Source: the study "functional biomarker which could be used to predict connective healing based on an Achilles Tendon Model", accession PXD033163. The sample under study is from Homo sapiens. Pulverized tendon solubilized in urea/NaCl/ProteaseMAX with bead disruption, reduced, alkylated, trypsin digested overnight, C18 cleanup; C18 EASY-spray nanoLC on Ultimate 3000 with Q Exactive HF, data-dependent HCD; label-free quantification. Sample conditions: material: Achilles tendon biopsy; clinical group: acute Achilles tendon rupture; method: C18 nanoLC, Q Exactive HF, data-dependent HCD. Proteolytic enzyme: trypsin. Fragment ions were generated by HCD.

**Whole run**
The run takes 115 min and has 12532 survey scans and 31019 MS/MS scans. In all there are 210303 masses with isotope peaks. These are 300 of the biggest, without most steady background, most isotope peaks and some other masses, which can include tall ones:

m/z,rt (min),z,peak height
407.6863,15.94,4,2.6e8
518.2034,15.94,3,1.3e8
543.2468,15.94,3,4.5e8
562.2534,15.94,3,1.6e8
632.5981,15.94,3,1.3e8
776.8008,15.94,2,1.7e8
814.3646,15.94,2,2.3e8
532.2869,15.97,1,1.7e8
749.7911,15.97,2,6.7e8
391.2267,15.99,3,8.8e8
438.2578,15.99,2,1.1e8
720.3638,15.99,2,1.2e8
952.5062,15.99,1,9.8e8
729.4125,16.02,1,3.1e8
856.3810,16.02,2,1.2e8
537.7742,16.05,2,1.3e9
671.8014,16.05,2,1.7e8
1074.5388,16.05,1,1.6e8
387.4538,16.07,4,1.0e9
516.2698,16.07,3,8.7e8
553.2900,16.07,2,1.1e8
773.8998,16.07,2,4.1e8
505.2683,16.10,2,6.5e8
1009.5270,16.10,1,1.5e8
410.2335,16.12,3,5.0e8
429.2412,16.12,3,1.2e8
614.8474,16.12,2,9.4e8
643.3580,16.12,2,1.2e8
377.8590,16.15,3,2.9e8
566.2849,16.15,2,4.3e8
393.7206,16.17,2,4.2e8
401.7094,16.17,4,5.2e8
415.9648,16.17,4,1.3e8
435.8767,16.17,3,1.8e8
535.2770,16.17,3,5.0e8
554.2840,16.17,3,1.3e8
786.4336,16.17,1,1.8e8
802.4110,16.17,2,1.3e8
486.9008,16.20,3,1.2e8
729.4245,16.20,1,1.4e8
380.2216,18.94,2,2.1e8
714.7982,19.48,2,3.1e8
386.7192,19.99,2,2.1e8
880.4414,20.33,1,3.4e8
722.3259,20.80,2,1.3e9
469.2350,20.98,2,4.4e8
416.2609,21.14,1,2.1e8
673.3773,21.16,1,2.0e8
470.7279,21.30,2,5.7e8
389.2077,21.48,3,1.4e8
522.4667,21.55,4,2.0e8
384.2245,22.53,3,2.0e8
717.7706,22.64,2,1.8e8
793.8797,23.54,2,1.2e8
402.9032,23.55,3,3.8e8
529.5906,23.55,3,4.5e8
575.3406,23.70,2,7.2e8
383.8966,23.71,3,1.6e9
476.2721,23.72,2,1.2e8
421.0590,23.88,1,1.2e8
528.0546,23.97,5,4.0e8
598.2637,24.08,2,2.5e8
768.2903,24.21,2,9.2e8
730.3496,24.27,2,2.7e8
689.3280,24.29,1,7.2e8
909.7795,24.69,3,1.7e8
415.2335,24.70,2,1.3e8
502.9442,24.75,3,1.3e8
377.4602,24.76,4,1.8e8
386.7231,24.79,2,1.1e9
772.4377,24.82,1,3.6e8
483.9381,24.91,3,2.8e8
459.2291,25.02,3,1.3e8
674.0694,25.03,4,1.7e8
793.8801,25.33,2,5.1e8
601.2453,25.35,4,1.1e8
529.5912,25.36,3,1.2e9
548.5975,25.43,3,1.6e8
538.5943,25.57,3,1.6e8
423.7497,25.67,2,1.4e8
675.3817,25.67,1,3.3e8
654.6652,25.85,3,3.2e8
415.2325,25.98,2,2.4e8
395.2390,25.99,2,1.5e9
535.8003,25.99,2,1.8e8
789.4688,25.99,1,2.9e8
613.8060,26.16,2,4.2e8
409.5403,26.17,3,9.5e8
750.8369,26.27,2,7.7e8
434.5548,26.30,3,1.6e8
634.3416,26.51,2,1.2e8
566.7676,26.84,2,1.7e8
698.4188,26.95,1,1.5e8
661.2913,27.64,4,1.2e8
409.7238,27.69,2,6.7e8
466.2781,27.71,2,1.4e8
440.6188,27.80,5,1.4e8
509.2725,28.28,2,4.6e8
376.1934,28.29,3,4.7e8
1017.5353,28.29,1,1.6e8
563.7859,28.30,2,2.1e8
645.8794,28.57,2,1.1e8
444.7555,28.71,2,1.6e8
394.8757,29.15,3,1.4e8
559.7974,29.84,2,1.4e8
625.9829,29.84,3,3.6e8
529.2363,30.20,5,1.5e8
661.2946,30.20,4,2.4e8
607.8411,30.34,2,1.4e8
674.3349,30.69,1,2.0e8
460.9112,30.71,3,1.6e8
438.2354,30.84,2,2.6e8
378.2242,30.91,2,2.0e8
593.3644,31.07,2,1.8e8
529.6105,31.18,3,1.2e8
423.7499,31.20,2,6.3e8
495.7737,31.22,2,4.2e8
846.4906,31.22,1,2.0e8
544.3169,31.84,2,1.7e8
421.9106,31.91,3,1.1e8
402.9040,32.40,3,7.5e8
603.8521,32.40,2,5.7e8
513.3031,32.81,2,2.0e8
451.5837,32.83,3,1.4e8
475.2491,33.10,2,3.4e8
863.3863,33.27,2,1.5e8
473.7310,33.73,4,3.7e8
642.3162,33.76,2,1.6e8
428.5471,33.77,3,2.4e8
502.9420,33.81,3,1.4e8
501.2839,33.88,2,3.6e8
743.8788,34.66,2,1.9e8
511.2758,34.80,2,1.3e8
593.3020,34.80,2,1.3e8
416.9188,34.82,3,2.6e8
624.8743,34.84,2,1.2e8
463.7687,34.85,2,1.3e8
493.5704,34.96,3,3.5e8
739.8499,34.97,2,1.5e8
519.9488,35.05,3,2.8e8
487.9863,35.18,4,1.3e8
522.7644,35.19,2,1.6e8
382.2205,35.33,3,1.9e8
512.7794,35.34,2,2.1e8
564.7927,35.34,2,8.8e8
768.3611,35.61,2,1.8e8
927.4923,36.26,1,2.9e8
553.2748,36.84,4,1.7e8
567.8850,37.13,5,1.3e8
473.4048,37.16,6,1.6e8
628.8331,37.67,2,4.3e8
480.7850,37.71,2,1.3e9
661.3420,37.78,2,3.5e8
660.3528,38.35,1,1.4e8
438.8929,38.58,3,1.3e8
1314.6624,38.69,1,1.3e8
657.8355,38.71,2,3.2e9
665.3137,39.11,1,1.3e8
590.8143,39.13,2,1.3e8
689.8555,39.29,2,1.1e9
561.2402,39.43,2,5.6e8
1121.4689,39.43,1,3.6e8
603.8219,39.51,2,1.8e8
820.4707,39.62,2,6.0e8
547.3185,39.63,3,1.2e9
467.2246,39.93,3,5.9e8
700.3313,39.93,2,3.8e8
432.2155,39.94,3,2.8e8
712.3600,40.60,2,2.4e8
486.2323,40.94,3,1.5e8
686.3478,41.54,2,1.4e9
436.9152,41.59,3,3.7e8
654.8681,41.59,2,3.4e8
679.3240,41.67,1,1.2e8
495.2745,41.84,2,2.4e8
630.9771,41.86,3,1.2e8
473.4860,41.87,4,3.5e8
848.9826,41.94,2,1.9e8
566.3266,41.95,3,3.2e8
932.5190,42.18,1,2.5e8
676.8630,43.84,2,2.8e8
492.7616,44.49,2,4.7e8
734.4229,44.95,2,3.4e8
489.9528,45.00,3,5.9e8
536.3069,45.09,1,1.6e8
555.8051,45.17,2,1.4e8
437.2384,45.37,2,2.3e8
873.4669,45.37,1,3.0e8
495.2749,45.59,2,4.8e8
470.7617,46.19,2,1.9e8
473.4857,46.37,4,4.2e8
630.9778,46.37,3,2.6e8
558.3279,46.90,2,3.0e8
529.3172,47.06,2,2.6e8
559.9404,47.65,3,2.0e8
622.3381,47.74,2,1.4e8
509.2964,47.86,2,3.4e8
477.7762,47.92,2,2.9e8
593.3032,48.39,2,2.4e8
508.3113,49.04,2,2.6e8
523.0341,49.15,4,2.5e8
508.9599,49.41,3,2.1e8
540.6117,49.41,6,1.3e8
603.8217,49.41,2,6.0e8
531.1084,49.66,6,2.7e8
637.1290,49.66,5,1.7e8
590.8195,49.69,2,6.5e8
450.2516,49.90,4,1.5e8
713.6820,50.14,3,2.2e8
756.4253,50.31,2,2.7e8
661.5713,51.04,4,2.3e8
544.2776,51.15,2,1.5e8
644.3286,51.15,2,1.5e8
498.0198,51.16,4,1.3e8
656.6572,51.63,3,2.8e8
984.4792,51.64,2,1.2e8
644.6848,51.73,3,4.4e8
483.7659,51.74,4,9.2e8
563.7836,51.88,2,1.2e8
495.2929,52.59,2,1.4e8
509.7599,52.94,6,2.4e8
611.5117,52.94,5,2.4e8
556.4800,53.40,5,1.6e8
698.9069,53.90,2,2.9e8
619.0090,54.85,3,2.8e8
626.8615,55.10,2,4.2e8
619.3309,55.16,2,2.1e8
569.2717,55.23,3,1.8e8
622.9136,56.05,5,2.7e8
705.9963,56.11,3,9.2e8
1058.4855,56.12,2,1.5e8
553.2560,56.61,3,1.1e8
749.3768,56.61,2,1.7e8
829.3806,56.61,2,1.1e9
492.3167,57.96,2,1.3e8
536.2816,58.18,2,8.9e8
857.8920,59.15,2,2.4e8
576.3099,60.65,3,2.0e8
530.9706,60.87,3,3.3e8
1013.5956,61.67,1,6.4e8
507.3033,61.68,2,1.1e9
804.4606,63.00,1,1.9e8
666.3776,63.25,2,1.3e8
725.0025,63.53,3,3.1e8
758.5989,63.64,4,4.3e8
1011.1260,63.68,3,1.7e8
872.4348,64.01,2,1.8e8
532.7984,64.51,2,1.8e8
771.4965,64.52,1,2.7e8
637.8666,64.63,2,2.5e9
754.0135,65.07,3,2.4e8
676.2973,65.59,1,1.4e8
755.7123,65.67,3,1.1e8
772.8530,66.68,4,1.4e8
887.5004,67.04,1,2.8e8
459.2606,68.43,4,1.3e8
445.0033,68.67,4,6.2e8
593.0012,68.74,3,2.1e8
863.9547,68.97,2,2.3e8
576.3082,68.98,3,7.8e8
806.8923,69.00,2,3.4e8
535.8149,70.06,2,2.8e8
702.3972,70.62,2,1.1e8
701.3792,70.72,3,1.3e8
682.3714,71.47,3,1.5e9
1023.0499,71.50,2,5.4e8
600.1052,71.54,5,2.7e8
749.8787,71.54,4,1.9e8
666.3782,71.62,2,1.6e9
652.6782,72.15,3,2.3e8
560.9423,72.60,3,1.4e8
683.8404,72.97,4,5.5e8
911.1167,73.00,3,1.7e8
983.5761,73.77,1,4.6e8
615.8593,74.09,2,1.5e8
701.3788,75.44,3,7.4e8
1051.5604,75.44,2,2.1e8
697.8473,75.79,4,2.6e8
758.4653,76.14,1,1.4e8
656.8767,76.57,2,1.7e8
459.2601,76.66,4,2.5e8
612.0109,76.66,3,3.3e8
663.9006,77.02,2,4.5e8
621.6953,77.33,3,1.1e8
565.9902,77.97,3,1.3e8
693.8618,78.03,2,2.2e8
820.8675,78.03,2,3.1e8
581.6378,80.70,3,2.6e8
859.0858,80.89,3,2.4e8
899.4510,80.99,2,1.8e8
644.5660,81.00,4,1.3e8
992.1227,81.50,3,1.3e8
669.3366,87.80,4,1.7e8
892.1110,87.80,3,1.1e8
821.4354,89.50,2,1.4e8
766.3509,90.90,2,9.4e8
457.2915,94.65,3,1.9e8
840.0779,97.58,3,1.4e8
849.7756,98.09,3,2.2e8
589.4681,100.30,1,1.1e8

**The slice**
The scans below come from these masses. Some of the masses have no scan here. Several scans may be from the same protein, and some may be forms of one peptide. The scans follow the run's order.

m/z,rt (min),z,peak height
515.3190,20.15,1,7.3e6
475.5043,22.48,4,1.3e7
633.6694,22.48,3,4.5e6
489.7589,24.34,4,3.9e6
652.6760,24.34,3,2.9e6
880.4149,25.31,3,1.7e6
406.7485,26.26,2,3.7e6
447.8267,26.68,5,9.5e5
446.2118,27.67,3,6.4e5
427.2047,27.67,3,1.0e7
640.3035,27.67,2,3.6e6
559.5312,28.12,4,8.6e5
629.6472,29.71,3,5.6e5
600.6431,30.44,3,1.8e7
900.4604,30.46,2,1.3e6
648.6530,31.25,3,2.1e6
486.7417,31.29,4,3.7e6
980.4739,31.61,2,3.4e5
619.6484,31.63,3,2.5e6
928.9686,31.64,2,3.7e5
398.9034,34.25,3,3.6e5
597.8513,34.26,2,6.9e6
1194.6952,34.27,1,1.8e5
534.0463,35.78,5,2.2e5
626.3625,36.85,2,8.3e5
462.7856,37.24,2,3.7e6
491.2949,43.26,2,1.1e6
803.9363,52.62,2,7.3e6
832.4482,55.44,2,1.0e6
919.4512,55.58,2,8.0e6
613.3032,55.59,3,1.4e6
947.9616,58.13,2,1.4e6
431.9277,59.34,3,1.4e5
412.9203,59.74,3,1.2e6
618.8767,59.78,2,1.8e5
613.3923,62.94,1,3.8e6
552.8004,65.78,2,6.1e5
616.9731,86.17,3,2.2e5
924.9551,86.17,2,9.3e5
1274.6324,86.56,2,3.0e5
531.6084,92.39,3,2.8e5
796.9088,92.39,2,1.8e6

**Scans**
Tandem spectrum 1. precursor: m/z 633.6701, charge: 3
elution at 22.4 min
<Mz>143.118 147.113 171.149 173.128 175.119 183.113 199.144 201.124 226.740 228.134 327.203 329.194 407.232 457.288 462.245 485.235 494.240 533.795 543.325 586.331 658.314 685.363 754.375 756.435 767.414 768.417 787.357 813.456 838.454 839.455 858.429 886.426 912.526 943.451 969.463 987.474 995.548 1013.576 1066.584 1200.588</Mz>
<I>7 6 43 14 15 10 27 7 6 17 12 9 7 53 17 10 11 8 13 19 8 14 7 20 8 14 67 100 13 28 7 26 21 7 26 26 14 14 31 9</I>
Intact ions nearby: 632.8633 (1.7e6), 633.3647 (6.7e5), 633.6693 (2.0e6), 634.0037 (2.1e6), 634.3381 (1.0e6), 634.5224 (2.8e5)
Proposed peptide: VRGEESEVTVGGLEPGRK
Certainty: high, 99%
Identified fragments:
y1: 147.113
internal VT-CO: 173.128
internal VT-H2O: 183.113
internal VT: 201.124
internal GGL: 228.134
internal VGGL: 327.203
y8++: 407.232
y4: 457.288
b9-H2O++: 485.235
b9++: 494.240
y5: 586.331
b6: 658.314
y7: 756.435
b7: 787.357
y8: 813.456
a8: 858.429
b8: 886.426
y9: 912.526
b9-H2O: 969.463
b9: 987.474
y10: 1013.576
b12: 1200.588

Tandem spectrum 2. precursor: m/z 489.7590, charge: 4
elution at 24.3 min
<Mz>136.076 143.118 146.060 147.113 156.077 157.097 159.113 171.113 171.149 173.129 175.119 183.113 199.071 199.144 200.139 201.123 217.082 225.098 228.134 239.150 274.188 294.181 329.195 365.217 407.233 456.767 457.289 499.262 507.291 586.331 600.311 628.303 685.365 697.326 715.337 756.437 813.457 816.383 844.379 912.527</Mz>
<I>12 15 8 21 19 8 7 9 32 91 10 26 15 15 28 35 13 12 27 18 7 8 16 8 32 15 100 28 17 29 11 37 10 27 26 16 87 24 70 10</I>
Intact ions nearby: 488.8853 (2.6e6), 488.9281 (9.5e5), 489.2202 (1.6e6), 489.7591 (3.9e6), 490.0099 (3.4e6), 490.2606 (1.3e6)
Against scan 1, this peptide measures about 57.02 Da heavier. Recurring here: that scan's y1, y4, y5, y7, y8, y8++ and y9. Moved by the same mass: scan 1's b6 to 715.337, b7 to 844.379.
Proposed peptide: (cam)-VRGEESEVTVGGLEPGRK
Certainty: fairly high, 85%
Close rivals: something else, very low, 15%
Identified fragments:
internal GL-CO: 143.118
y1: 147.113
b1: 157.097
internal GL: 171.113
internal VT-CO: 173.129
internal VT-H2O: 183.113
internal ES-H2O: 199.071
internal VT: 201.123
internal ES: 217.082
internal GGL: 228.134
y8++: 407.233
y9++: 456.767
y4: 457.289
b4: 499.262
y10++: 507.291
y5: 586.331
a5: 600.311
b5: 628.303
b6-H2O: 697.326
b6: 715.337
y7: 756.437
y8: 813.457
a7: 816.383
b7: 844.379
y9: 912.527

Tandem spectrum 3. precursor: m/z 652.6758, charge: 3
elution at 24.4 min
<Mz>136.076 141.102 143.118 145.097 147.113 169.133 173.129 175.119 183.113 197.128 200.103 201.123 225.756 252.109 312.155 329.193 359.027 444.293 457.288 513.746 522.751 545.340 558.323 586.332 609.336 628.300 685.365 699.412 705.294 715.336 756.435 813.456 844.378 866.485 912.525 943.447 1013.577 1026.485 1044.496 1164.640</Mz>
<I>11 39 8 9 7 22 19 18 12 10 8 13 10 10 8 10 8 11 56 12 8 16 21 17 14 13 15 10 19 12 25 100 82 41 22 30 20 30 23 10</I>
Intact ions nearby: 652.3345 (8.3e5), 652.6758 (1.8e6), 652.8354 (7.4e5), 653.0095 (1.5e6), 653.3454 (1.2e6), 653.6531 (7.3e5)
The same neutral mass as scan 2, at another charge and at about the same time. Recurring here: that scan's b6, b7, y1, y4, y5, y7, y8 and y9.
Proposed peptide: (cam)-VRGEESEVTVGGLEPGRK
Certainty: low, 60%
Close rivals: VRGE(cam)ESEVTVGGLEPGRK, very low, 5%; VRGEE(cam)SEVTVGGLEPGRK, very low, 5%; something else, very low, 30%
Localization is not certain.
Identified fragments (best match):
y1: 147.113
internal VT-CO: 173.129
internal VT-H2O: 183.113
internal VT: 201.123
y4: 457.288
b9-H2O++: 513.746
b9++: 522.751
y5: 586.332
b5: 628.300
y6: 699.412
b6: 715.336
y7: 756.435
y8: 813.456
b7: 844.378
y9: 912.525
b8: 943.447
y10: 1013.577
b9-H2O: 1026.485
b9: 1044.496

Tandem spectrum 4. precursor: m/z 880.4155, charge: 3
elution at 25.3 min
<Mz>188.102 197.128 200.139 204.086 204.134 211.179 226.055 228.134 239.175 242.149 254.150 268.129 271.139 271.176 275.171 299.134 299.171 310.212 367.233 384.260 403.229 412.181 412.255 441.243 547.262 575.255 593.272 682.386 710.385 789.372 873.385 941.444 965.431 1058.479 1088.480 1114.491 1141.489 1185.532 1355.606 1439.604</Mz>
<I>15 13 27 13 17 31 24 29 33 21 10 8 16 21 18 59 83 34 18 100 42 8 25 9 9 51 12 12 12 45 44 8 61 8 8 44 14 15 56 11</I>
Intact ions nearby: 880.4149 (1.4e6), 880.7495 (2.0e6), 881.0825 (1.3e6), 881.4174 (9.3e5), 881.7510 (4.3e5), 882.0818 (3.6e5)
Proposed peptide: GLAGLP(ox)GQP(ox)GPP(ox)GHP(ox)GPP(ox)GEP(ox)GTDGAAGK
Certainty: very low, 35%
Close rivals: something else, medium, 65%
Identified fragments:
y2: 204.134
b3: 242.149
internal P(ox)GP: 268.129
a4: 271.176
y3: 275.171
internal P(ox)GQ: 299.134
b4: 299.171
a5: 384.260
y5: 403.229
internal P(ox)GQP(ox): 412.181
b5: 412.255
internal P(ox)GPP(ox)GH: 575.255
y13++: 593.272
a8: 682.386
b8: 710.385
y9: 789.372
y21++: 965.431
y12: 1088.480
y24++: 1114.491
y13: 1185.532
y15: 1355.606

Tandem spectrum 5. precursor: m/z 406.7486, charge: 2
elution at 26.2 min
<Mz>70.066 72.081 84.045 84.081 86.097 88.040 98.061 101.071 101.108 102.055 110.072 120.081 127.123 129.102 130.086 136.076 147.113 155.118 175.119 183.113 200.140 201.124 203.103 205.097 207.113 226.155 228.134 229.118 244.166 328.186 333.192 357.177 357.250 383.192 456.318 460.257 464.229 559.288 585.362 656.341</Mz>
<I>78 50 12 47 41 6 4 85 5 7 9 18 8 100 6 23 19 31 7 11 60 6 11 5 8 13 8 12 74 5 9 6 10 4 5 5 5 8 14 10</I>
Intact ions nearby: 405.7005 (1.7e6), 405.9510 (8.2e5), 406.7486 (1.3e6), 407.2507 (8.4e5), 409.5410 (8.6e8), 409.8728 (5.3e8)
Proposed peptide: (cam)-AVEVLPK
Certainty: medium, 75%
Close rivals: something else, very low, 25%
Identified fragments:
Imm-P: 70.066
Imm-V: 72.081
Imm-E-H2O: 84.045
Imm-K-NH3: 84.081
Imm-L/I: 86.097
a1: 101.071
Imm-K: 101.108
Imm-E: 102.055
y1-H2O: 129.102
y1-NH3: 130.086
y1: 147.113
a2: 200.140
internal VE-CO: 201.124
y2-H2O: 226.155
b2: 228.134
internal VE: 229.118
y2: 244.166
internal VEV: 328.186
b3: 357.177
y3: 357.250
y4: 456.318
y5: 585.362

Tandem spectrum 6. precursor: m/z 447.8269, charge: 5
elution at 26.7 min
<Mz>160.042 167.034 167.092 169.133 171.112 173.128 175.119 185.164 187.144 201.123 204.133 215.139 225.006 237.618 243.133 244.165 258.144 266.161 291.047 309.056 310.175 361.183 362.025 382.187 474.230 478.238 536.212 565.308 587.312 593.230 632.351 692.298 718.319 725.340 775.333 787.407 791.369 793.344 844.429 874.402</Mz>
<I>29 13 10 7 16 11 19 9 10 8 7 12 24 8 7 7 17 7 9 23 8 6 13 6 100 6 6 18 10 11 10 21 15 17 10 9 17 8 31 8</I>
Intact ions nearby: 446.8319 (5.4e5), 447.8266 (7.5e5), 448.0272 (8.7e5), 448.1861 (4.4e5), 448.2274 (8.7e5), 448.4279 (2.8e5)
Proposed peptide: VPGHEDGVTISGLEPDH(cam)KYK
Certainty: very low, 25%
Close rivals: VPGHEDGVTISGLEPDHK(cam)YK, very low, 10%; something else, medium, 65%
Localization is not certain.
Identified fragments (best match):
a2: 169.133
y2: 310.175
y7-H2O++: 478.238
y4: 632.351
b7: 692.298
b8: 791.369
y6: 844.429
b9-H2O: 874.402

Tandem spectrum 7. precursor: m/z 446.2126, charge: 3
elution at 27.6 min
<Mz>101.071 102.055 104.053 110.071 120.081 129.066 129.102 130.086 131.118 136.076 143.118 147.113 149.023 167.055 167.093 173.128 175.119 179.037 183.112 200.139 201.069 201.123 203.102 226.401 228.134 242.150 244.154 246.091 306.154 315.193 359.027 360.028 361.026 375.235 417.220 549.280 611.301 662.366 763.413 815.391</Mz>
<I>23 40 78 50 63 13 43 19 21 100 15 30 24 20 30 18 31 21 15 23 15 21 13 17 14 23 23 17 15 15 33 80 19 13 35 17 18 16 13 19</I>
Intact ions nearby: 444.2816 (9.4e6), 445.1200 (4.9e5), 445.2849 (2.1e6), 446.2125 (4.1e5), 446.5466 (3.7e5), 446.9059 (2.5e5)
Proposed peptide: MNLYGFH(cam)GGQR
Certainty: medium, 75%
Close rivals: something else, very low, 25%
Identified fragments:
Imm-Q: 101.071
Imm-M: 104.053
Imm-H: 110.071
Imm-F: 120.081
Imm-Y: 136.076
y1: 175.119
b2: 246.091
y5++: 306.154
y4: 417.220
y5: 611.301
y7: 815.391

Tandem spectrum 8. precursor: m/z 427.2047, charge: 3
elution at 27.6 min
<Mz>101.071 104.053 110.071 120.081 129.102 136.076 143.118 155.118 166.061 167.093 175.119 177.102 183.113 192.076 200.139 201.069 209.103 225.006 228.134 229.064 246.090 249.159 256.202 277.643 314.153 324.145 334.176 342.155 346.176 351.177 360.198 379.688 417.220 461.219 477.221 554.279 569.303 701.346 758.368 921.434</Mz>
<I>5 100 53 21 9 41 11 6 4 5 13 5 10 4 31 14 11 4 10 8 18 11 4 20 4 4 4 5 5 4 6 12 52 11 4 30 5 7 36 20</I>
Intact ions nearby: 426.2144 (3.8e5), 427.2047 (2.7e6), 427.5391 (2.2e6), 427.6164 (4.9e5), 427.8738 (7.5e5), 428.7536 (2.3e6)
Proposed peptide: MNLYGFHGGQR
Certainty: high, 99%
Identified fragments:
Imm-Q: 101.071
Imm-M: 104.053
Imm-H: 110.071
Imm-F: 120.081
Imm-Y: 136.076
y1: 175.119
internal NL-CO: 200.139
internal NL: 228.134
b2-NH3: 229.064
b2: 246.090
y5++: 277.643
internal LYG: 334.176
internal GFH: 342.155
y6++: 351.177
y3: 360.198
y7++: 379.688
y4: 417.220
y8++: 461.219
y5: 554.279
y6: 701.346
y7: 758.368
y8: 921.434

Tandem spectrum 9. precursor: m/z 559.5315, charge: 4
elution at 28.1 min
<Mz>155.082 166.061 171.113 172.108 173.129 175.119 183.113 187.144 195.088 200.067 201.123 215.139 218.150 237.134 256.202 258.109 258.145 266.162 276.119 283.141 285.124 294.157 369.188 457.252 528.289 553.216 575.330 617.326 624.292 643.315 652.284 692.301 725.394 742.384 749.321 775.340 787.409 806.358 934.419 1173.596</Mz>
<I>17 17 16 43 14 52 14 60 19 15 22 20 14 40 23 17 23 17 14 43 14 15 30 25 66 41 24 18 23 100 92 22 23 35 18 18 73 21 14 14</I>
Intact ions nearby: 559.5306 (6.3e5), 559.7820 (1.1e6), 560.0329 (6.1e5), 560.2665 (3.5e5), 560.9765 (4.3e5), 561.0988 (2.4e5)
Proposed peptide: (carb)-VPGHEEGVTISGLEPDHKYK
Certainty: very low, 35%
Close rivals: something else, medium, 65%
Identified fragments:
y4: 575.330
b6: 692.301
b7: 749.321
y6: 787.409
y10: 1173.596

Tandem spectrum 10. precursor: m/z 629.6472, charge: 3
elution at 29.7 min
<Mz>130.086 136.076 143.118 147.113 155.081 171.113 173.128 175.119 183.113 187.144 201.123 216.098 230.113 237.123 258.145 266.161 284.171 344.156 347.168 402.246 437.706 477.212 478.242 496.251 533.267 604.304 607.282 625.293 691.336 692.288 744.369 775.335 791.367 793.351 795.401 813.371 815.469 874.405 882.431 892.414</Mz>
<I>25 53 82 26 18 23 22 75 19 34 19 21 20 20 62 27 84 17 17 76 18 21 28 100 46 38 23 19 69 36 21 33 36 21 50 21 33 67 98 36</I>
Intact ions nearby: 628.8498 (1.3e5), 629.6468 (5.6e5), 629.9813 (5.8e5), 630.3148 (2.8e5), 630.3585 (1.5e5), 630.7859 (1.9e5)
Proposed peptide: VPGHEDGVTISGLEPDHK
Certainty: high, 99%
Identified fragments:
y1-NH3: 130.086
internal GL-CO: 143.118
y1: 147.113
internal PG: 155.081
internal GL: 171.113
internal VT-CO: 173.128
internal VT-H2O: 183.113
internal VT: 201.123
internal GVT: 258.145
y2-H2O: 266.161
y2: 284.171
b9-H2O++: 437.706
y4-H2O: 478.242
y4: 496.251
y5-H2O: 607.282
y5: 625.293
b8: 791.367
y7: 795.401
b9-H2O: 874.405
y8: 882.431
b9: 892.414

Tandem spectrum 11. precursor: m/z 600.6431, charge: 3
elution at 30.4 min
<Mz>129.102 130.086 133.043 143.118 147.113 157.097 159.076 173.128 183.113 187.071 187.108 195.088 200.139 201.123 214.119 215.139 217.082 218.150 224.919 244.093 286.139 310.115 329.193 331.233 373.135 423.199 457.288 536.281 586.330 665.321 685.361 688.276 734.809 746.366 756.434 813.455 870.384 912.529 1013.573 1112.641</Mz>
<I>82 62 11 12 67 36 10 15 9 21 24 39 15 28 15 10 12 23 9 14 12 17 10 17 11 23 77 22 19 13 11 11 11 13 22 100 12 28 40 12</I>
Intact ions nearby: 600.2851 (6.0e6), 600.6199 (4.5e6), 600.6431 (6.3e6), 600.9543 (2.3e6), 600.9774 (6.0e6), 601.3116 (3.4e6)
Proposed peptide: VGGEESEVTVGGLEPGRK
Certainty: high, 99%
Identified fragments:
a2: 129.102
y1-NH3: 130.086
y1: 147.113
b2: 157.097
internal GE-CO: 159.076
internal VT-CO: 173.128
internal VT-H2O: 183.113
internal GE: 187.071
internal VT: 201.123
b3: 214.119
internal ES: 217.082
internal GGE: 244.093
internal GGEE: 373.135
y4: 457.288
y5: 586.330
b7: 688.276
y7: 756.434
y8: 813.455
b9-H2O: 870.384
y9: 912.529
y10: 1013.573
y11: 1112.641

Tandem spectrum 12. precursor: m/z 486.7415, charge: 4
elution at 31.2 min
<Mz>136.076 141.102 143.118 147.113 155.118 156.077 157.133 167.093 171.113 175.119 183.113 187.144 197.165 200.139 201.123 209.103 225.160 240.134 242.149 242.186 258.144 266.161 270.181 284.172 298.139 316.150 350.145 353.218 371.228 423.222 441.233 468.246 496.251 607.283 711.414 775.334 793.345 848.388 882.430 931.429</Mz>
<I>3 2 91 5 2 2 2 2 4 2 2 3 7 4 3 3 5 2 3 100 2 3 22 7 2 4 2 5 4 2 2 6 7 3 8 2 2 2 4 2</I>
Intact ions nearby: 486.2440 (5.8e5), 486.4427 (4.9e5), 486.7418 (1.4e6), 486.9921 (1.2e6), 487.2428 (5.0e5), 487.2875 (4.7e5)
Proposed peptide: (cam)-VPGHEDGVTISGLEPDHK
Certainty: very low, 20%
Close rivals: VPGH(cam)EDGVTISGLEPDHK, very low, 10%; something else, medium, 70%
Localization is not certain.
Identified fragments (best match):
y1: 147.113
y5+++: 209.103
y2-H2O: 266.161
y2: 284.172
y4: 496.251
y5-H2O: 607.283
b8: 848.388
y8: 882.430
b9-H2O: 931.429

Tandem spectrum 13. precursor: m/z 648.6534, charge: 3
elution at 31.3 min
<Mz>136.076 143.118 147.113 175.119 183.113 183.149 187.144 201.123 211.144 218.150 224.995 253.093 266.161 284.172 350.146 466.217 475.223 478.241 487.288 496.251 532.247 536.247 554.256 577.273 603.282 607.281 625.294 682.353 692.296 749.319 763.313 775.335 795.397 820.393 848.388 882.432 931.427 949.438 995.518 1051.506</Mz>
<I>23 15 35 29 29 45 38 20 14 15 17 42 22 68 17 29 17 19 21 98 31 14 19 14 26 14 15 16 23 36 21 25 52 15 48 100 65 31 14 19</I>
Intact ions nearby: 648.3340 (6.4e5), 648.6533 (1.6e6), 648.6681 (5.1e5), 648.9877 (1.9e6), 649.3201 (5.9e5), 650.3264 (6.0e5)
Against scan 10, this peptide measures about 57.02 Da heavier. Recurring here: scan 10's y1, y2, y4, y5, y7 and y8. Shifted by that mass: scan 10's b8 to 848.388, b9 to 949.438.
Proposed peptide: (cam)-VPGHEDGVTISGLEPDHK
Certainty: low, 60%
Close rivals: VPGH(cam)EDGVTISGLEPDHK, very low, 10%; something else, very low, 30%
Localization is not certain.
Identified fragments (best match):
y1: 147.113
internal VT-H2O: 183.113
internal VT: 201.123
internal DH: 253.093
y2-H2O: 266.161
y2: 284.172
internal PDH: 350.146
b9-H2O++: 466.217
b9++: 475.223
y4-H2O: 478.241
y4: 496.251
b5: 577.273
y5-H2O: 607.281
y5: 625.294
b6: 692.296
b7: 749.319
y7: 795.397
a8: 820.393
b8: 848.388
y8: 882.432
b9-H2O: 931.427
b9: 949.438
y9: 995.518

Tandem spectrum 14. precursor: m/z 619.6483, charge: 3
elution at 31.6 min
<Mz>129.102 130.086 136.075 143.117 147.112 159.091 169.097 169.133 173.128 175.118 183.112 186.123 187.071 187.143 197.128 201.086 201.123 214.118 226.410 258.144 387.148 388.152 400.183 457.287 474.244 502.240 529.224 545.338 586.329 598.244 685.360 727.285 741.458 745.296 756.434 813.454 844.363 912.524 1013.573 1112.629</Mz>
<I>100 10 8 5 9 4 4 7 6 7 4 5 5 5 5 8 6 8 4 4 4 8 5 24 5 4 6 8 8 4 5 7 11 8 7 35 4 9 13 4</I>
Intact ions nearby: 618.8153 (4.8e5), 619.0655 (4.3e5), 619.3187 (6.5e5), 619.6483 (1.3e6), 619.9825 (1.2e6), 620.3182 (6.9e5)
Compared with scan 11, this peptide measures about 57.02 Da heavier. Shared peaks include scan 11's y1, y4, y5, y7, y8, y9, y10 and y11. Shifted by that mass: that scan's b2 to 214.118, b7 to 745.296.
Proposed peptide: (cam)-VGGEESEVTVGGLEPGRK
Certainty: medium, 70%
Close rivals: something else, very low, 30%
Identified fragments:
a1: 129.102
y1-NH3: 130.086
y1: 147.112
internal VT-CO: 173.128
internal VT-H2O: 183.112
a2: 186.123
internal GE: 187.071
internal VT: 201.123
b2: 214.118
internal TVG: 258.144
b4: 400.183
y4: 457.287
b5: 529.224
y5: 586.329
b6-H2O: 598.244
b7-H2O: 727.285
b7: 745.296
y7: 756.434
y8: 813.454
b8: 844.363
y9: 912.524
y10: 1013.573
y11: 1112.629

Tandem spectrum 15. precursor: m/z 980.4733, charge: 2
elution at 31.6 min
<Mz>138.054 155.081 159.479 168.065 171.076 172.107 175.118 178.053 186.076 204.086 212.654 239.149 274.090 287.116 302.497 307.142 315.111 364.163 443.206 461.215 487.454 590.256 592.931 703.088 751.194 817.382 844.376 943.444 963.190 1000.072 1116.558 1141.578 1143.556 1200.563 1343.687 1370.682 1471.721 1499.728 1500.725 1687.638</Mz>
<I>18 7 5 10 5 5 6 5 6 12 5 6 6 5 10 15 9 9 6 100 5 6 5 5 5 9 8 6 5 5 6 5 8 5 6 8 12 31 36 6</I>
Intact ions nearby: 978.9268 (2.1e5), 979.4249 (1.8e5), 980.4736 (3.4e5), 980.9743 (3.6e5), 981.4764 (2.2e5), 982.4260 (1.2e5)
Proposed peptide: (cam)-VRGEESEVTVGGLEPGC(cam)K
Certainty: very low, 10%
Close rivals: VRGEESE(cam)VTVGGLEPGC(cam)K, very low, 10%; VRGE(cam)ESEVTVGGLEPGC(cam)K, very low, 10%; VRGEE(cam)SEVTVGGLEPGC(cam)K, very low, 5%; something else, medium, 65%
Localization is not certain.
Identified fragments (best match):
internal PG: 155.081
y2: 307.142
internal PGC(cam): 315.111
y3: 364.163
y4-H2O: 443.206
y4: 461.215
y5: 590.256
y8: 817.382
b7: 844.376
b8: 943.444
y11: 1116.558
b10: 1143.556
b13: 1370.682
a14: 1471.721
b14: 1499.728
b14 M+1: 1500.725

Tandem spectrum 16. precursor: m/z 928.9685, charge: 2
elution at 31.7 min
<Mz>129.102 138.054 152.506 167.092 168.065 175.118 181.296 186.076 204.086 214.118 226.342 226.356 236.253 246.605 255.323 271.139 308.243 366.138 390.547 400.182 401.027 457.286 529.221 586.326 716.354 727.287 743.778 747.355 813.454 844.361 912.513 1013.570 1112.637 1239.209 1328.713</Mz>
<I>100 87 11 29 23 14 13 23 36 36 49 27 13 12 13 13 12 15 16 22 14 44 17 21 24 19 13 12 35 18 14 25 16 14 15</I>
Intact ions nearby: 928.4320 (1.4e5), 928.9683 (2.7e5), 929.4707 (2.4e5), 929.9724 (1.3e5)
Against scan 11, the neutral mass is about 57.01 Da heavier. Shared peaks include scan 11's y4, y5, y8, y9, y10 and y11. Shifted by that mass: scan 11's b2 to 214.118, b3 to 271.139.
Proposed peptide: (cam)-VGGEESEVTVGGLEPGRK
Certainty: medium, 70%
Close rivals: something else, very low, 30%
Identified fragments:
a1: 129.102
b2: 214.118
b3: 271.139
b4: 400.182
y4: 457.286
b5: 529.221
y5: 586.326
b7-H2O: 727.287
y8: 813.454
b8: 844.361
y9: 912.513
y10: 1013.570
y11: 1112.637
y13: 1328.713

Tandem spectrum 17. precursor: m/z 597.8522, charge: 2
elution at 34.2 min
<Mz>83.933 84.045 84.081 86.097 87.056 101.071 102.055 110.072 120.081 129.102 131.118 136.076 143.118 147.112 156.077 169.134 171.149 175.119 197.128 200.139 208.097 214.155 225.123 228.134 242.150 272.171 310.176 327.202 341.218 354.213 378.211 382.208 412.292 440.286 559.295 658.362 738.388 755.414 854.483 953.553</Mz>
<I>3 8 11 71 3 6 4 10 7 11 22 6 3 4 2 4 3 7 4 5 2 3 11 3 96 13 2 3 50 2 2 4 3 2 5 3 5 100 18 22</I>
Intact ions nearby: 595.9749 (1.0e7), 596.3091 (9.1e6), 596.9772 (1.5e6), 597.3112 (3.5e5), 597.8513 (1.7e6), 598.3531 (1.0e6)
Proposed peptide: LQVVPVAANQR
Certainty: high, 99%
Identified fragments:
Imm-Q-NH3: 84.045
Imm-L/I: 86.097
Imm-N: 87.056
Imm-Q: 101.071
internal VP-CO: 169.134
y1: 175.119
internal VP: 197.128
internal QV-CO: 200.139
a2: 214.155
b2-NH3: 225.123
internal QV: 228.134
b2: 242.150
internal QVV: 327.202
b3: 341.218
y7++: 378.211
a4: 412.292
b4: 440.286
y5: 559.295
y6: 658.362
y7-NH3: 738.388
y7: 755.414
y8: 854.483
y9: 953.553

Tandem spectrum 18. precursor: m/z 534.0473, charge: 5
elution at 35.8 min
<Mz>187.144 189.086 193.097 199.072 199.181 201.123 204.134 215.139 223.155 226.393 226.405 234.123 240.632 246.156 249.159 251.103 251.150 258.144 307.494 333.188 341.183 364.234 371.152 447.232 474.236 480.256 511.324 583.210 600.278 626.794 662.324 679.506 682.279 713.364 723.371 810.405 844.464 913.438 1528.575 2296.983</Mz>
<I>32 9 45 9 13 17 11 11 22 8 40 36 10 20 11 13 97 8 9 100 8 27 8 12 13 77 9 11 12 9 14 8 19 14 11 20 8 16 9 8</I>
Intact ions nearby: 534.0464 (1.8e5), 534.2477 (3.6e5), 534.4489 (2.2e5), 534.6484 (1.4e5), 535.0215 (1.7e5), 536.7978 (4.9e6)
Proposed peptide: LHLEGYHGTAGDSMSYHSGSVFSAR
Certainty: fairly high, 90%
Identified fragments:
a2: 223.155
y4++: 240.632
y2: 246.156
internal SY: 251.103
b2: 251.150
y3: 333.188
b3: 364.234
y9++: 474.236
y4: 480.256
b6: 713.364
y7: 723.371
y8: 810.405

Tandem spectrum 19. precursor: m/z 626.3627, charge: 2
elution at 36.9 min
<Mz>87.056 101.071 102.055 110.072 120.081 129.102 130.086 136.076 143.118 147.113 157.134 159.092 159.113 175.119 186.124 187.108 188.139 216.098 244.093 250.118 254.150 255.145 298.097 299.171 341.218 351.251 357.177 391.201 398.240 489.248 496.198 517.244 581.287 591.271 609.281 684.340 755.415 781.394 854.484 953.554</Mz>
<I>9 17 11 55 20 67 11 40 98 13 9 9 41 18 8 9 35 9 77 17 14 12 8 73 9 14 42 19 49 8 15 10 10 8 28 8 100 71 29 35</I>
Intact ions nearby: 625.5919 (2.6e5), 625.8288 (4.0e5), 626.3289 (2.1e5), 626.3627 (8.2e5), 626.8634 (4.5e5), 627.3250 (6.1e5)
Proposed peptide: (cam)-LQVVPVAANQR
Certainty: low, 40%
Close rivals: something else, low, 60%
Identified fragments:
Imm-N: 87.056
Imm-Q: 101.071
a1: 143.118
y1: 175.119
b2: 299.171
b3: 398.240
y7: 755.415
y8: 854.484
y9: 953.554

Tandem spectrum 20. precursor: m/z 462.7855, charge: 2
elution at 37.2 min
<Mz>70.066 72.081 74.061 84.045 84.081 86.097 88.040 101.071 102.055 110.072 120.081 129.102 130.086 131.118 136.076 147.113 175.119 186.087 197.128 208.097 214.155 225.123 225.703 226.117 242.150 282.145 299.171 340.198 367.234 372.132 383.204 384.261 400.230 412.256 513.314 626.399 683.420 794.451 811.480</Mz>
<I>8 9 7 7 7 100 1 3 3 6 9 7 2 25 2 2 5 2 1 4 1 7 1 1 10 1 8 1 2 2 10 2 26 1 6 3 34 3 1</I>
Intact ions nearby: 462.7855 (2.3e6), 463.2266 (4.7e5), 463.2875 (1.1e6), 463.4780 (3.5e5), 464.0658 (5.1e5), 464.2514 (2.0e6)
Proposed peptide: LQGLIPGAR
Certainty: high, 99%
Identified fragments:
Imm-P: 70.066
Imm-Q-NH3: 84.045
Imm-L/I: 86.097
Imm-Q: 101.071
y1: 175.119
internal QG: 186.087
a2: 214.155
b2-NH3: 225.123
internal PGA: 226.117
b2: 242.150
b3-NH3: 282.145
b3: 299.171
y4-NH3: 383.204
a4: 384.261
y4: 400.230
b4: 412.256
y5: 513.314
y6: 626.399
y7: 683.420
y8-NH3: 794.451
y8: 811.480

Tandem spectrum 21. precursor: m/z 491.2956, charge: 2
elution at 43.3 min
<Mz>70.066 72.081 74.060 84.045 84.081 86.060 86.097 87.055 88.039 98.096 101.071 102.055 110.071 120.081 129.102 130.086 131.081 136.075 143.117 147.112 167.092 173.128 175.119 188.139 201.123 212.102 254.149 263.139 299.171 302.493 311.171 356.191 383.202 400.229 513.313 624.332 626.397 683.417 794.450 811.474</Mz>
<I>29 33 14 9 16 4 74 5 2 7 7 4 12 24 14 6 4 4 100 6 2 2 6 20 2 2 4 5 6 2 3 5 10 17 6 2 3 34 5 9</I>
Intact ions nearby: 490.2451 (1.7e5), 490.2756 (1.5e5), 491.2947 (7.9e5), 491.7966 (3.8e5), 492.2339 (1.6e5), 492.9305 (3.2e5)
Against scan 20, the neutral mass is about 57.02 Da heavier. Recurring here: that scan's y1, y4, y5, y6, y7 and y8. Moved by the same mass: that scan's b2 to 299.171, b3 to 356.191.
Proposed peptide: (cam)-LQGLIPGAR
Certainty: fairly high, 90%
Identified fragments:
Imm-P: 70.066
Imm-Q-NH3: 84.045
Imm-L/I: 86.097
Imm-Q: 101.071
a1: 143.117
y1: 175.119
b2: 299.171
b3: 356.191
y4-NH3: 383.202
y4: 400.229
y5: 513.313
y6: 626.397
y7: 683.417
y8-NH3: 794.450
y8: 811.474

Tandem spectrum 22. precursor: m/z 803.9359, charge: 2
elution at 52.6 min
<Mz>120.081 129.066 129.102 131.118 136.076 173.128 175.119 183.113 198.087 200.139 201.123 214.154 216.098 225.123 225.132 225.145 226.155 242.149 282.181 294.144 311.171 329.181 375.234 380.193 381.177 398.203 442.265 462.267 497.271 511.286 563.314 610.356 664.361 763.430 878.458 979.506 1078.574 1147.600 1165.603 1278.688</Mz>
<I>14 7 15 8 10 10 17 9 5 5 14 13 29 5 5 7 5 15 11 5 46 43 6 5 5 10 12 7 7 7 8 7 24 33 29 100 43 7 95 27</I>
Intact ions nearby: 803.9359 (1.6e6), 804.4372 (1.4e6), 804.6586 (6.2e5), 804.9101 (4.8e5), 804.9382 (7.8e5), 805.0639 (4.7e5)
Proposed peptide: LSQLSVTDVTTSSLR
Certainty: high, 99%
Identified fragments:
a2: 173.128
y1: 175.119
b2-H2O: 183.113
internal SQ-H2O: 198.087
b2: 201.123
internal QL-CO: 214.154
internal SQ: 216.098
internal QL: 242.149
b3-H2O: 311.171
b3: 329.181
y3: 375.234
b4: 442.265
y4: 462.267
b5-H2O: 511.286
y5: 563.314
b6-H2O: 610.356
y6: 664.361
y7: 763.430
y8: 878.458
y9: 979.506
y10: 1078.574
y11-H2O: 1147.600
y11: 1165.603
y12: 1278.688

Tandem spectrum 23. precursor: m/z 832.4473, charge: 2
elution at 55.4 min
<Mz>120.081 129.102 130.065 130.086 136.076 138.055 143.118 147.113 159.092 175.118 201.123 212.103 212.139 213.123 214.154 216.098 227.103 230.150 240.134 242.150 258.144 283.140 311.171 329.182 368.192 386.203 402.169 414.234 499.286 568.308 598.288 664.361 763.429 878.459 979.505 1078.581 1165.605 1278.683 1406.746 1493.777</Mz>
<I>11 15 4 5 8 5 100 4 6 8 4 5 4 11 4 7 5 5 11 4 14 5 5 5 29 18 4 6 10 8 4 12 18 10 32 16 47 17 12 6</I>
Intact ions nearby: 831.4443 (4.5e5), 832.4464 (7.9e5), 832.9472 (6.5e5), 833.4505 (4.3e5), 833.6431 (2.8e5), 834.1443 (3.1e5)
Relative to scan 22, the neutral mass is about 57.02 Da heavier. The peaks in common include that scan's y1, y6, y7, y8, y9, y10, y11 and y12. Shifted by that mass: scan 22's b2 to 258.144, b3 to 386.203, b4 to 499.286.
Proposed peptide: (cam)-LSQLSVTDVTTSSLR
Certainty: fairly high, 85%
Close rivals: something else, very low, 15%
Identified fragments:
a1: 143.118
y1: 175.118
internal LS: 201.123
internal QL-CO: 214.154
internal SQ: 216.098
a2: 230.150
b2-H2O: 240.134
internal QL: 242.150
b2: 258.144
internal SQL-H2O: 311.171
internal SQL: 329.182
b3-H2O: 368.192
b3: 386.203
b4: 499.286
b5-H2O: 568.308
y6: 664.361
y7: 763.429
y8: 878.459
y9: 979.505
y10: 1078.581
y11: 1165.605
y12: 1278.683
y13: 1406.746
y14: 1493.777

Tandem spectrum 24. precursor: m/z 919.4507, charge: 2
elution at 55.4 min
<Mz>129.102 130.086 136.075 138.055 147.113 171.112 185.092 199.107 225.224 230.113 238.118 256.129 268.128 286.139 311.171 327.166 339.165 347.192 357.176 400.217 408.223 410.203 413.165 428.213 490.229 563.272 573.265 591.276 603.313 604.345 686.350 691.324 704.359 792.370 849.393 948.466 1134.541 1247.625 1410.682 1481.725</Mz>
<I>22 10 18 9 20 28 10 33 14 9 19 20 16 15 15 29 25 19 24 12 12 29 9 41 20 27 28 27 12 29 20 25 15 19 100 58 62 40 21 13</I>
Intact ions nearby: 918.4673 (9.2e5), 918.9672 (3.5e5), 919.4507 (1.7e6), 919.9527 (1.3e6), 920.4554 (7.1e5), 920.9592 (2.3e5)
Proposed peptide: TPSAAYLWVGTGASEAEK
Certainty: high, 99%
Identified fragments:
y1-H2O: 129.102
y1-NH3: 130.086
Imm-Y: 136.075
y1: 147.113
a2: 171.112
internal PS: 185.092
b2: 199.107
internal SAA: 230.113
internal PSA-H2O: 238.118
internal PSA: 256.129
b3-H2O: 268.128
b3: 286.139
internal PSAA: 327.166
b4-H2O: 339.165
y3: 347.192
b4: 357.176
a5: 400.217
b5-H2O: 410.203
b5: 428.213
internal PSAAY: 490.229
b6-H2O: 573.265
b6: 591.276
internal PSAAYL: 603.313
b7-H2O: 686.350
y7: 691.324
b7: 704.359
y8: 792.370
y9: 849.393
y10: 948.466
y11: 1134.541
y12: 1247.625
y13: 1410.682
y14: 1481.725

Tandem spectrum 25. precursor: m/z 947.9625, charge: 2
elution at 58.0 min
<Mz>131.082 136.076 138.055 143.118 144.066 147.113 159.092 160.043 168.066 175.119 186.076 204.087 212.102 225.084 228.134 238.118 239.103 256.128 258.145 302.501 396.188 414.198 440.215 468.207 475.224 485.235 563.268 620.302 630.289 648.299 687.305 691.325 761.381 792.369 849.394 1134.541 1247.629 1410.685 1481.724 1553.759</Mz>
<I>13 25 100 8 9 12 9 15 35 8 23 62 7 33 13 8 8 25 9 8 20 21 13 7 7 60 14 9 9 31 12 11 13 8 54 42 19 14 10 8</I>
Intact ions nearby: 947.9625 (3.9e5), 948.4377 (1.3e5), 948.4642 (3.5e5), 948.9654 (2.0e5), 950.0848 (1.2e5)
Against scan 24, this peptide measures about 57.02 Da heavier. Recurring here: that scan's y1, y7, y8, y9, y11, y12, y13 and y14. Moved by the same mass: that scan's b2 to 256.128, b4 to 414.198, b5 to 485.235, b6 to 648.299, b7 to 761.381.
Proposed peptide: (cam)-TPSAAYLWVGTGASEAEK
Certainty: medium, 65%
Close rivals: something else, very low, 35%
Identified fragments:
a1: 131.082
Imm-Y: 136.076
y1: 147.113
Imm-W: 159.092
a2: 228.134
b2-H2O: 238.118
b2: 256.128
y2-H2O: 258.145
b4-H2O: 396.188
b4: 414.198
b5: 485.235
y5: 563.268
a6: 620.302
b6-H2O: 630.289
b6: 648.299
y7: 691.325
b7: 761.381
y8: 792.369
y9: 849.394
y11: 1134.541
y12: 1247.629
y13: 1410.685
y14: 1481.724

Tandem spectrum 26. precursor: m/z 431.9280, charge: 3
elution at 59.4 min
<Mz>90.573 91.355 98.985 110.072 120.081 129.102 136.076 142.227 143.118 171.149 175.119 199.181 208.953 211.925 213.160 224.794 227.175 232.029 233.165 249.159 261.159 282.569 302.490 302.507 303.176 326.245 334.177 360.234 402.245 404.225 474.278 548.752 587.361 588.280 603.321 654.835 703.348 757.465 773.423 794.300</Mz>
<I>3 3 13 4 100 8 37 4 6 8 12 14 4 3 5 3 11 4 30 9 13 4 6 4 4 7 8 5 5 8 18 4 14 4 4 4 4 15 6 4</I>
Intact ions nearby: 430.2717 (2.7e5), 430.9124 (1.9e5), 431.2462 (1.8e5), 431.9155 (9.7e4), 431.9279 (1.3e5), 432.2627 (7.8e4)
Proposed peptide: FLLYGLLGGK(cam)R
Certainty: medium, 70%
Close rivals: something else, very low, 30%
Identified fragments:
Imm-F: 120.081
Imm-Y: 136.076
y1: 175.119
internal LL-CO: 199.181
internal LL: 227.175
a2: 233.165
b2: 261.159
internal LYG: 334.177
y2: 360.234
y4: 474.278
y5: 587.361
y7: 757.465

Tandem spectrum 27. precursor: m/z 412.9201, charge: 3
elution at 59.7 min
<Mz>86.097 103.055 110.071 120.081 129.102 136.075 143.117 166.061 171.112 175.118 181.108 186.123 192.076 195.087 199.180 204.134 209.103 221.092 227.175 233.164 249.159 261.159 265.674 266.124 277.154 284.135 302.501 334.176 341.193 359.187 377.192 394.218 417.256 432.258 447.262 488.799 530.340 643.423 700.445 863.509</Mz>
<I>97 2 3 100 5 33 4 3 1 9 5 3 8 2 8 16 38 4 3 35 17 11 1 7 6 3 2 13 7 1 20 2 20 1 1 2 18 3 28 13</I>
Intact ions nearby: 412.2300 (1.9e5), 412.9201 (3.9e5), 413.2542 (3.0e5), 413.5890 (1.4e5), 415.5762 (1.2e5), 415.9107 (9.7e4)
Proposed peptide: FLLYGLLGGKR
Certainty: high, 99%
Identified fragments:
Imm-L/I: 86.097
Imm-F: 120.081
Imm-Y: 136.075
internal GL-CO: 143.117
internal GL: 171.112
y1: 175.118
internal GK: 186.123
internal LL-CO: 199.180
internal YG: 221.092
internal LL: 227.175
a2: 233.164
internal LY-CO: 249.159
b2: 261.159
y5++: 265.674
internal LY: 277.154
internal LYG: 334.176
y4: 417.256
y8++: 432.258
internal LLYG: 447.262
y9++: 488.799
y5: 530.340
y6: 643.423
y7: 700.445
y8: 863.509

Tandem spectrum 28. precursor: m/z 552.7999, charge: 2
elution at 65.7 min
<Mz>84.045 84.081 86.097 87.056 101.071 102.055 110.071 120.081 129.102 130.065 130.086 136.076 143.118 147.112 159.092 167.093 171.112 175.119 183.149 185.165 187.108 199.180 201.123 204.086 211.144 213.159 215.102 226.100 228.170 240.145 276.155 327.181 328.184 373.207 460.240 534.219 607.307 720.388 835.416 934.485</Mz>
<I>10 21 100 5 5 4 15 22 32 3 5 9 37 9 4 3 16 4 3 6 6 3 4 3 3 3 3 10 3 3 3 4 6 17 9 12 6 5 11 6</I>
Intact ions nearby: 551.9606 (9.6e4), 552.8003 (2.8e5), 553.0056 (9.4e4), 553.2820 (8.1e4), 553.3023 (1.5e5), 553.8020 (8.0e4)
Proposed peptide: GLVDLFSPEK
Certainty: high, 99%
Identified fragments:
Imm-E-H2O: 84.045
Imm-K-NH3: 84.081
Imm-L/I: 86.097
Imm-E: 102.055
Imm-F: 120.081
y1-H2O: 129.102
y1-NH3: 130.086
a2: 143.118
y1: 147.112
b2: 171.112
internal LV-CO: 185.165
internal VD-CO: 187.108
internal LV: 213.159
internal VD: 215.102
y2: 276.155
internal LVD: 328.184
y3: 373.207
y4: 460.240
y5: 607.307
y6: 720.388
y7: 835.416
y8: 934.485

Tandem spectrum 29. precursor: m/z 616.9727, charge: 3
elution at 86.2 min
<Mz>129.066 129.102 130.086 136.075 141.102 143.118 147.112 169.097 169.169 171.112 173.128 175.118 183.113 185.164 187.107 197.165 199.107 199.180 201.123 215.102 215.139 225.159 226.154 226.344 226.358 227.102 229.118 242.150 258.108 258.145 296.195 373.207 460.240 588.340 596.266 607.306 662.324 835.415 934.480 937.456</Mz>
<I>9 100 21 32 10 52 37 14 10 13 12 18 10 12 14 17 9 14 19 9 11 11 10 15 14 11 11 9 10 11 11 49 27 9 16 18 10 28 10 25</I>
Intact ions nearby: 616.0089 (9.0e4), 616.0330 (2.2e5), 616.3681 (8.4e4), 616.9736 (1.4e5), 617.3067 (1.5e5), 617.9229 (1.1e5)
Against scan 28, the neutral mass is about 744.31 Da heavier. Shared peaks include that scan's y1, y3, y4, y5, y7 and y8.
Proposed peptide: EQLQDMGLVDLFSPEK
Certainty: fairly high, 90%
Identified fragments:
y1-H2O: 129.102
y1-NH3: 130.086
y1: 147.112
y3++: 187.107
b2: 258.108
y2-H2O: 258.145
y3: 373.207
y4: 460.240
b5-H2O: 596.266
y5: 607.306
y7: 835.415
y8: 934.480

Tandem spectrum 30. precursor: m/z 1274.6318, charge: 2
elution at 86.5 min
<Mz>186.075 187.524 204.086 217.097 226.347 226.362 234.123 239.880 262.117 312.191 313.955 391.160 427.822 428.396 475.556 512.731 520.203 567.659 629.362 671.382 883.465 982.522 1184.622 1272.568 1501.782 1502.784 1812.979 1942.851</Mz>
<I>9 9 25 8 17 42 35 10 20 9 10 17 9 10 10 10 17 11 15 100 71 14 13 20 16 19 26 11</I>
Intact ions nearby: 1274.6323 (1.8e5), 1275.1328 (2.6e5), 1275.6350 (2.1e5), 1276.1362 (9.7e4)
Proposed peptide: (cam)-GFEESEPLTGFLTTVPDGPTQLR
Certainty: low, 40%
Close rivals: something else, low, 60%
Identified fragments:
a2: 234.123
b2: 262.117
internal PLT: 312.191
b3: 391.160
b4: 520.203
internal PLTGFL: 629.362
y6: 671.382
y8: 883.465
y9: 982.522
y11: 1184.622
y14: 1501.782
y14 M+1: 1502.784
y17: 1812.979

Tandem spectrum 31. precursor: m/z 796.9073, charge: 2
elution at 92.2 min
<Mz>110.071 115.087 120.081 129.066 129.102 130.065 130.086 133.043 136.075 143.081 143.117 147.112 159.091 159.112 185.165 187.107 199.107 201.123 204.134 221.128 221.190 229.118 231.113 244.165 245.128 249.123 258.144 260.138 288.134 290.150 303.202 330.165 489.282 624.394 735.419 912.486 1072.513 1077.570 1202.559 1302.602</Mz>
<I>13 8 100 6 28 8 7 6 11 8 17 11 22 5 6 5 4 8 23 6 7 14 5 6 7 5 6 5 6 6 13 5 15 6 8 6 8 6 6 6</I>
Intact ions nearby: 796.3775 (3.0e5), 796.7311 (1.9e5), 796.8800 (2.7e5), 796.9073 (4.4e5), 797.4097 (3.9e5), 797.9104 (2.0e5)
Proposed peptide: LDTWDQVFVWVGK
Certainty: high, 99%
Identified fragments:
Imm-F: 120.081
y1-H2O: 129.102
y1-NH3: 130.086
y1: 147.112
Imm-W: 159.091
y2-NH3: 187.107
a2: 201.123
y2: 204.134
b2: 229.118
internal TW-CO: 260.138
internal TW: 288.134
y3: 303.202
b3: 330.165
y4: 489.282
y6: 735.419
y9: 1077.570

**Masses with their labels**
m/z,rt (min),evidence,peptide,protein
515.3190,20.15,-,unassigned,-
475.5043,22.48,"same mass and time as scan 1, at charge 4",VRGEESEVTVGGLEPGRK,TNXB
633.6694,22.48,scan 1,VRGEESEVTVGGLEPGRK,TNXB
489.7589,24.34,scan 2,(cam)-VRGEESEVTVGGLEPGRK,TNXB
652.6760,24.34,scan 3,(cam)-VRGEESEVTVGGLEPGRK (uncertain),"TNXB, if the peptide is right"
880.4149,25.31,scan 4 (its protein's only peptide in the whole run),GLAGLP(ox)GQP(ox)GPP(ox)GHP(ox)GPP(ox)GEP(ox)GTDGAAGK (only a guess),"COL16A1, if the peptide is right (rests on one peptide)"
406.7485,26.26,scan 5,(cam)-AVEVLPK (uncertain),"GSN, if the peptide is right"
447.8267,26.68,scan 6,VPGHEDGVTISGLEPDH(cam)KYK (only a guess),"TNXB, if the peptide is right"
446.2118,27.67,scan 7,MNLYGFH(cam)GGQR (uncertain),"TNXB, if the peptide is right"
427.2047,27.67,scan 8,MNLYGFHGGQR,TNXB
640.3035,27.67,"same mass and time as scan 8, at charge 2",MNLYGFHGGQR,TNXB
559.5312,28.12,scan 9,(carb)-VPGHEEGVTISGLEPDHKYK (only a guess),"TNXB, if the peptide is right"
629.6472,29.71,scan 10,VPGHEDGVTISGLEPDHK,TNXB
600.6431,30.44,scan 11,VGGEESEVTVGGLEPGRK,TNXB
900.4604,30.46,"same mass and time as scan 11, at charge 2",VGGEESEVTVGGLEPGRK,TNXB
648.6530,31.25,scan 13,(cam)-VPGHEDGVTISGLEPDHK (uncertain),"TNXB, if the peptide is right"
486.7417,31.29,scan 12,(cam)-VPGHEDGVTISGLEPDHK (only a guess),"TNXB, if the peptide is right"
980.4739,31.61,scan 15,(cam)-VRGEESEVTVGGLEPGC(cam)K (only a guess),"TNXB, if the peptide is right"
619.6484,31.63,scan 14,(cam)-VGGEESEVTVGGLEPGRK (uncertain),"TNXB, if the peptide is right"
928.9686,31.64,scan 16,(cam)-VGGEESEVTVGGLEPGRK (uncertain),"TNXB, if the peptide is right"
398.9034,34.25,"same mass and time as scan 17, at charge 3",LQVVPVAANQR,TNXB
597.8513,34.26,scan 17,LQVVPVAANQR,TNXB
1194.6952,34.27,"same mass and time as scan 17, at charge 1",LQVVPVAANQR,TNXB
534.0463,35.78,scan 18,LHLEGYHGTAGDSMSYHSGSVFSAR,TNXB
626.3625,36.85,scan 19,(cam)-LQVVPVAANQR (only a guess),"TNXB, if the peptide is right"
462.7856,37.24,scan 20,LQGLIPGAR,TNXB
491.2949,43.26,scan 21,(cam)-LQGLIPGAR,TNXB
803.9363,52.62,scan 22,LSQLSVTDVTTSSLR,TNXB (or a close relative)
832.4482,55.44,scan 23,(cam)-LSQLSVTDVTTSSLR,TNXB (or a close relative)
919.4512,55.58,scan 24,TPSAAYLWVGTGASEAEK,GSN
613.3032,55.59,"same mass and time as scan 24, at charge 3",TPSAAYLWVGTGASEAEK,GSN
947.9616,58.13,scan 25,(cam)-TPSAAYLWVGTGASEAEK (uncertain),"GSN, if the peptide is right"
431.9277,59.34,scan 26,FLLYGLLGGK(cam)R (uncertain),"TNXB, if the peptide is right"
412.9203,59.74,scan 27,FLLYGLLGGKR,TNXB
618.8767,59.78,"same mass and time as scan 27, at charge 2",FLLYGLLGGKR,TNXB
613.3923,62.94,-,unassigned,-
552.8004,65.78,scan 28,GLVDLFSPEK,SERPINC1
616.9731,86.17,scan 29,EQLQDMGLVDLFSPEK,SERPINC1
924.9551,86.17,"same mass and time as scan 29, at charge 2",EQLQDMGLVDLFSPEK,SERPINC1
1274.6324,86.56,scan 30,(cam)-GFEESEPLTGFLTTVPDGPTQLR (only a guess),"TNXB, if the peptide is right"
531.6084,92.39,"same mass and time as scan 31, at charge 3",LDTWDQVFVWVGK,GSN
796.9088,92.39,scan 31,LDTWDQVFVWVGK,GSN

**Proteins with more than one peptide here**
- Scans 1, 2, 8, 10, 11, 17, 18, 20, 21, 22, 23 and 27: 9 peptides of Tenascin-X (TNXB, P22105). These scans cover residues 2053-2063, 2141-2158, 2240-2257, 2782-2799, 3396-3406, 3515-3525, 3658-3672, 3812-3820 and 4147-4171 of its 4244 residues. 1 of the peptides could also come from a close relative. Scans 3, 6, 7, 9, 12, 13, 14, 15, 16, 19, 26 and 30 may belong here too.
- Scans 24 and 31: 2 peptides of Gelsolin (GSN, P06396). These scans cover residues 598-615 and 701-713 of its 782 residues. Scans 5 and 25 may belong here too.
- Scans 28 and 29: 2 peptides of Antithrombin-III (SERPINC1, P01008). These scans cover residues 365-380 of its 464 residues.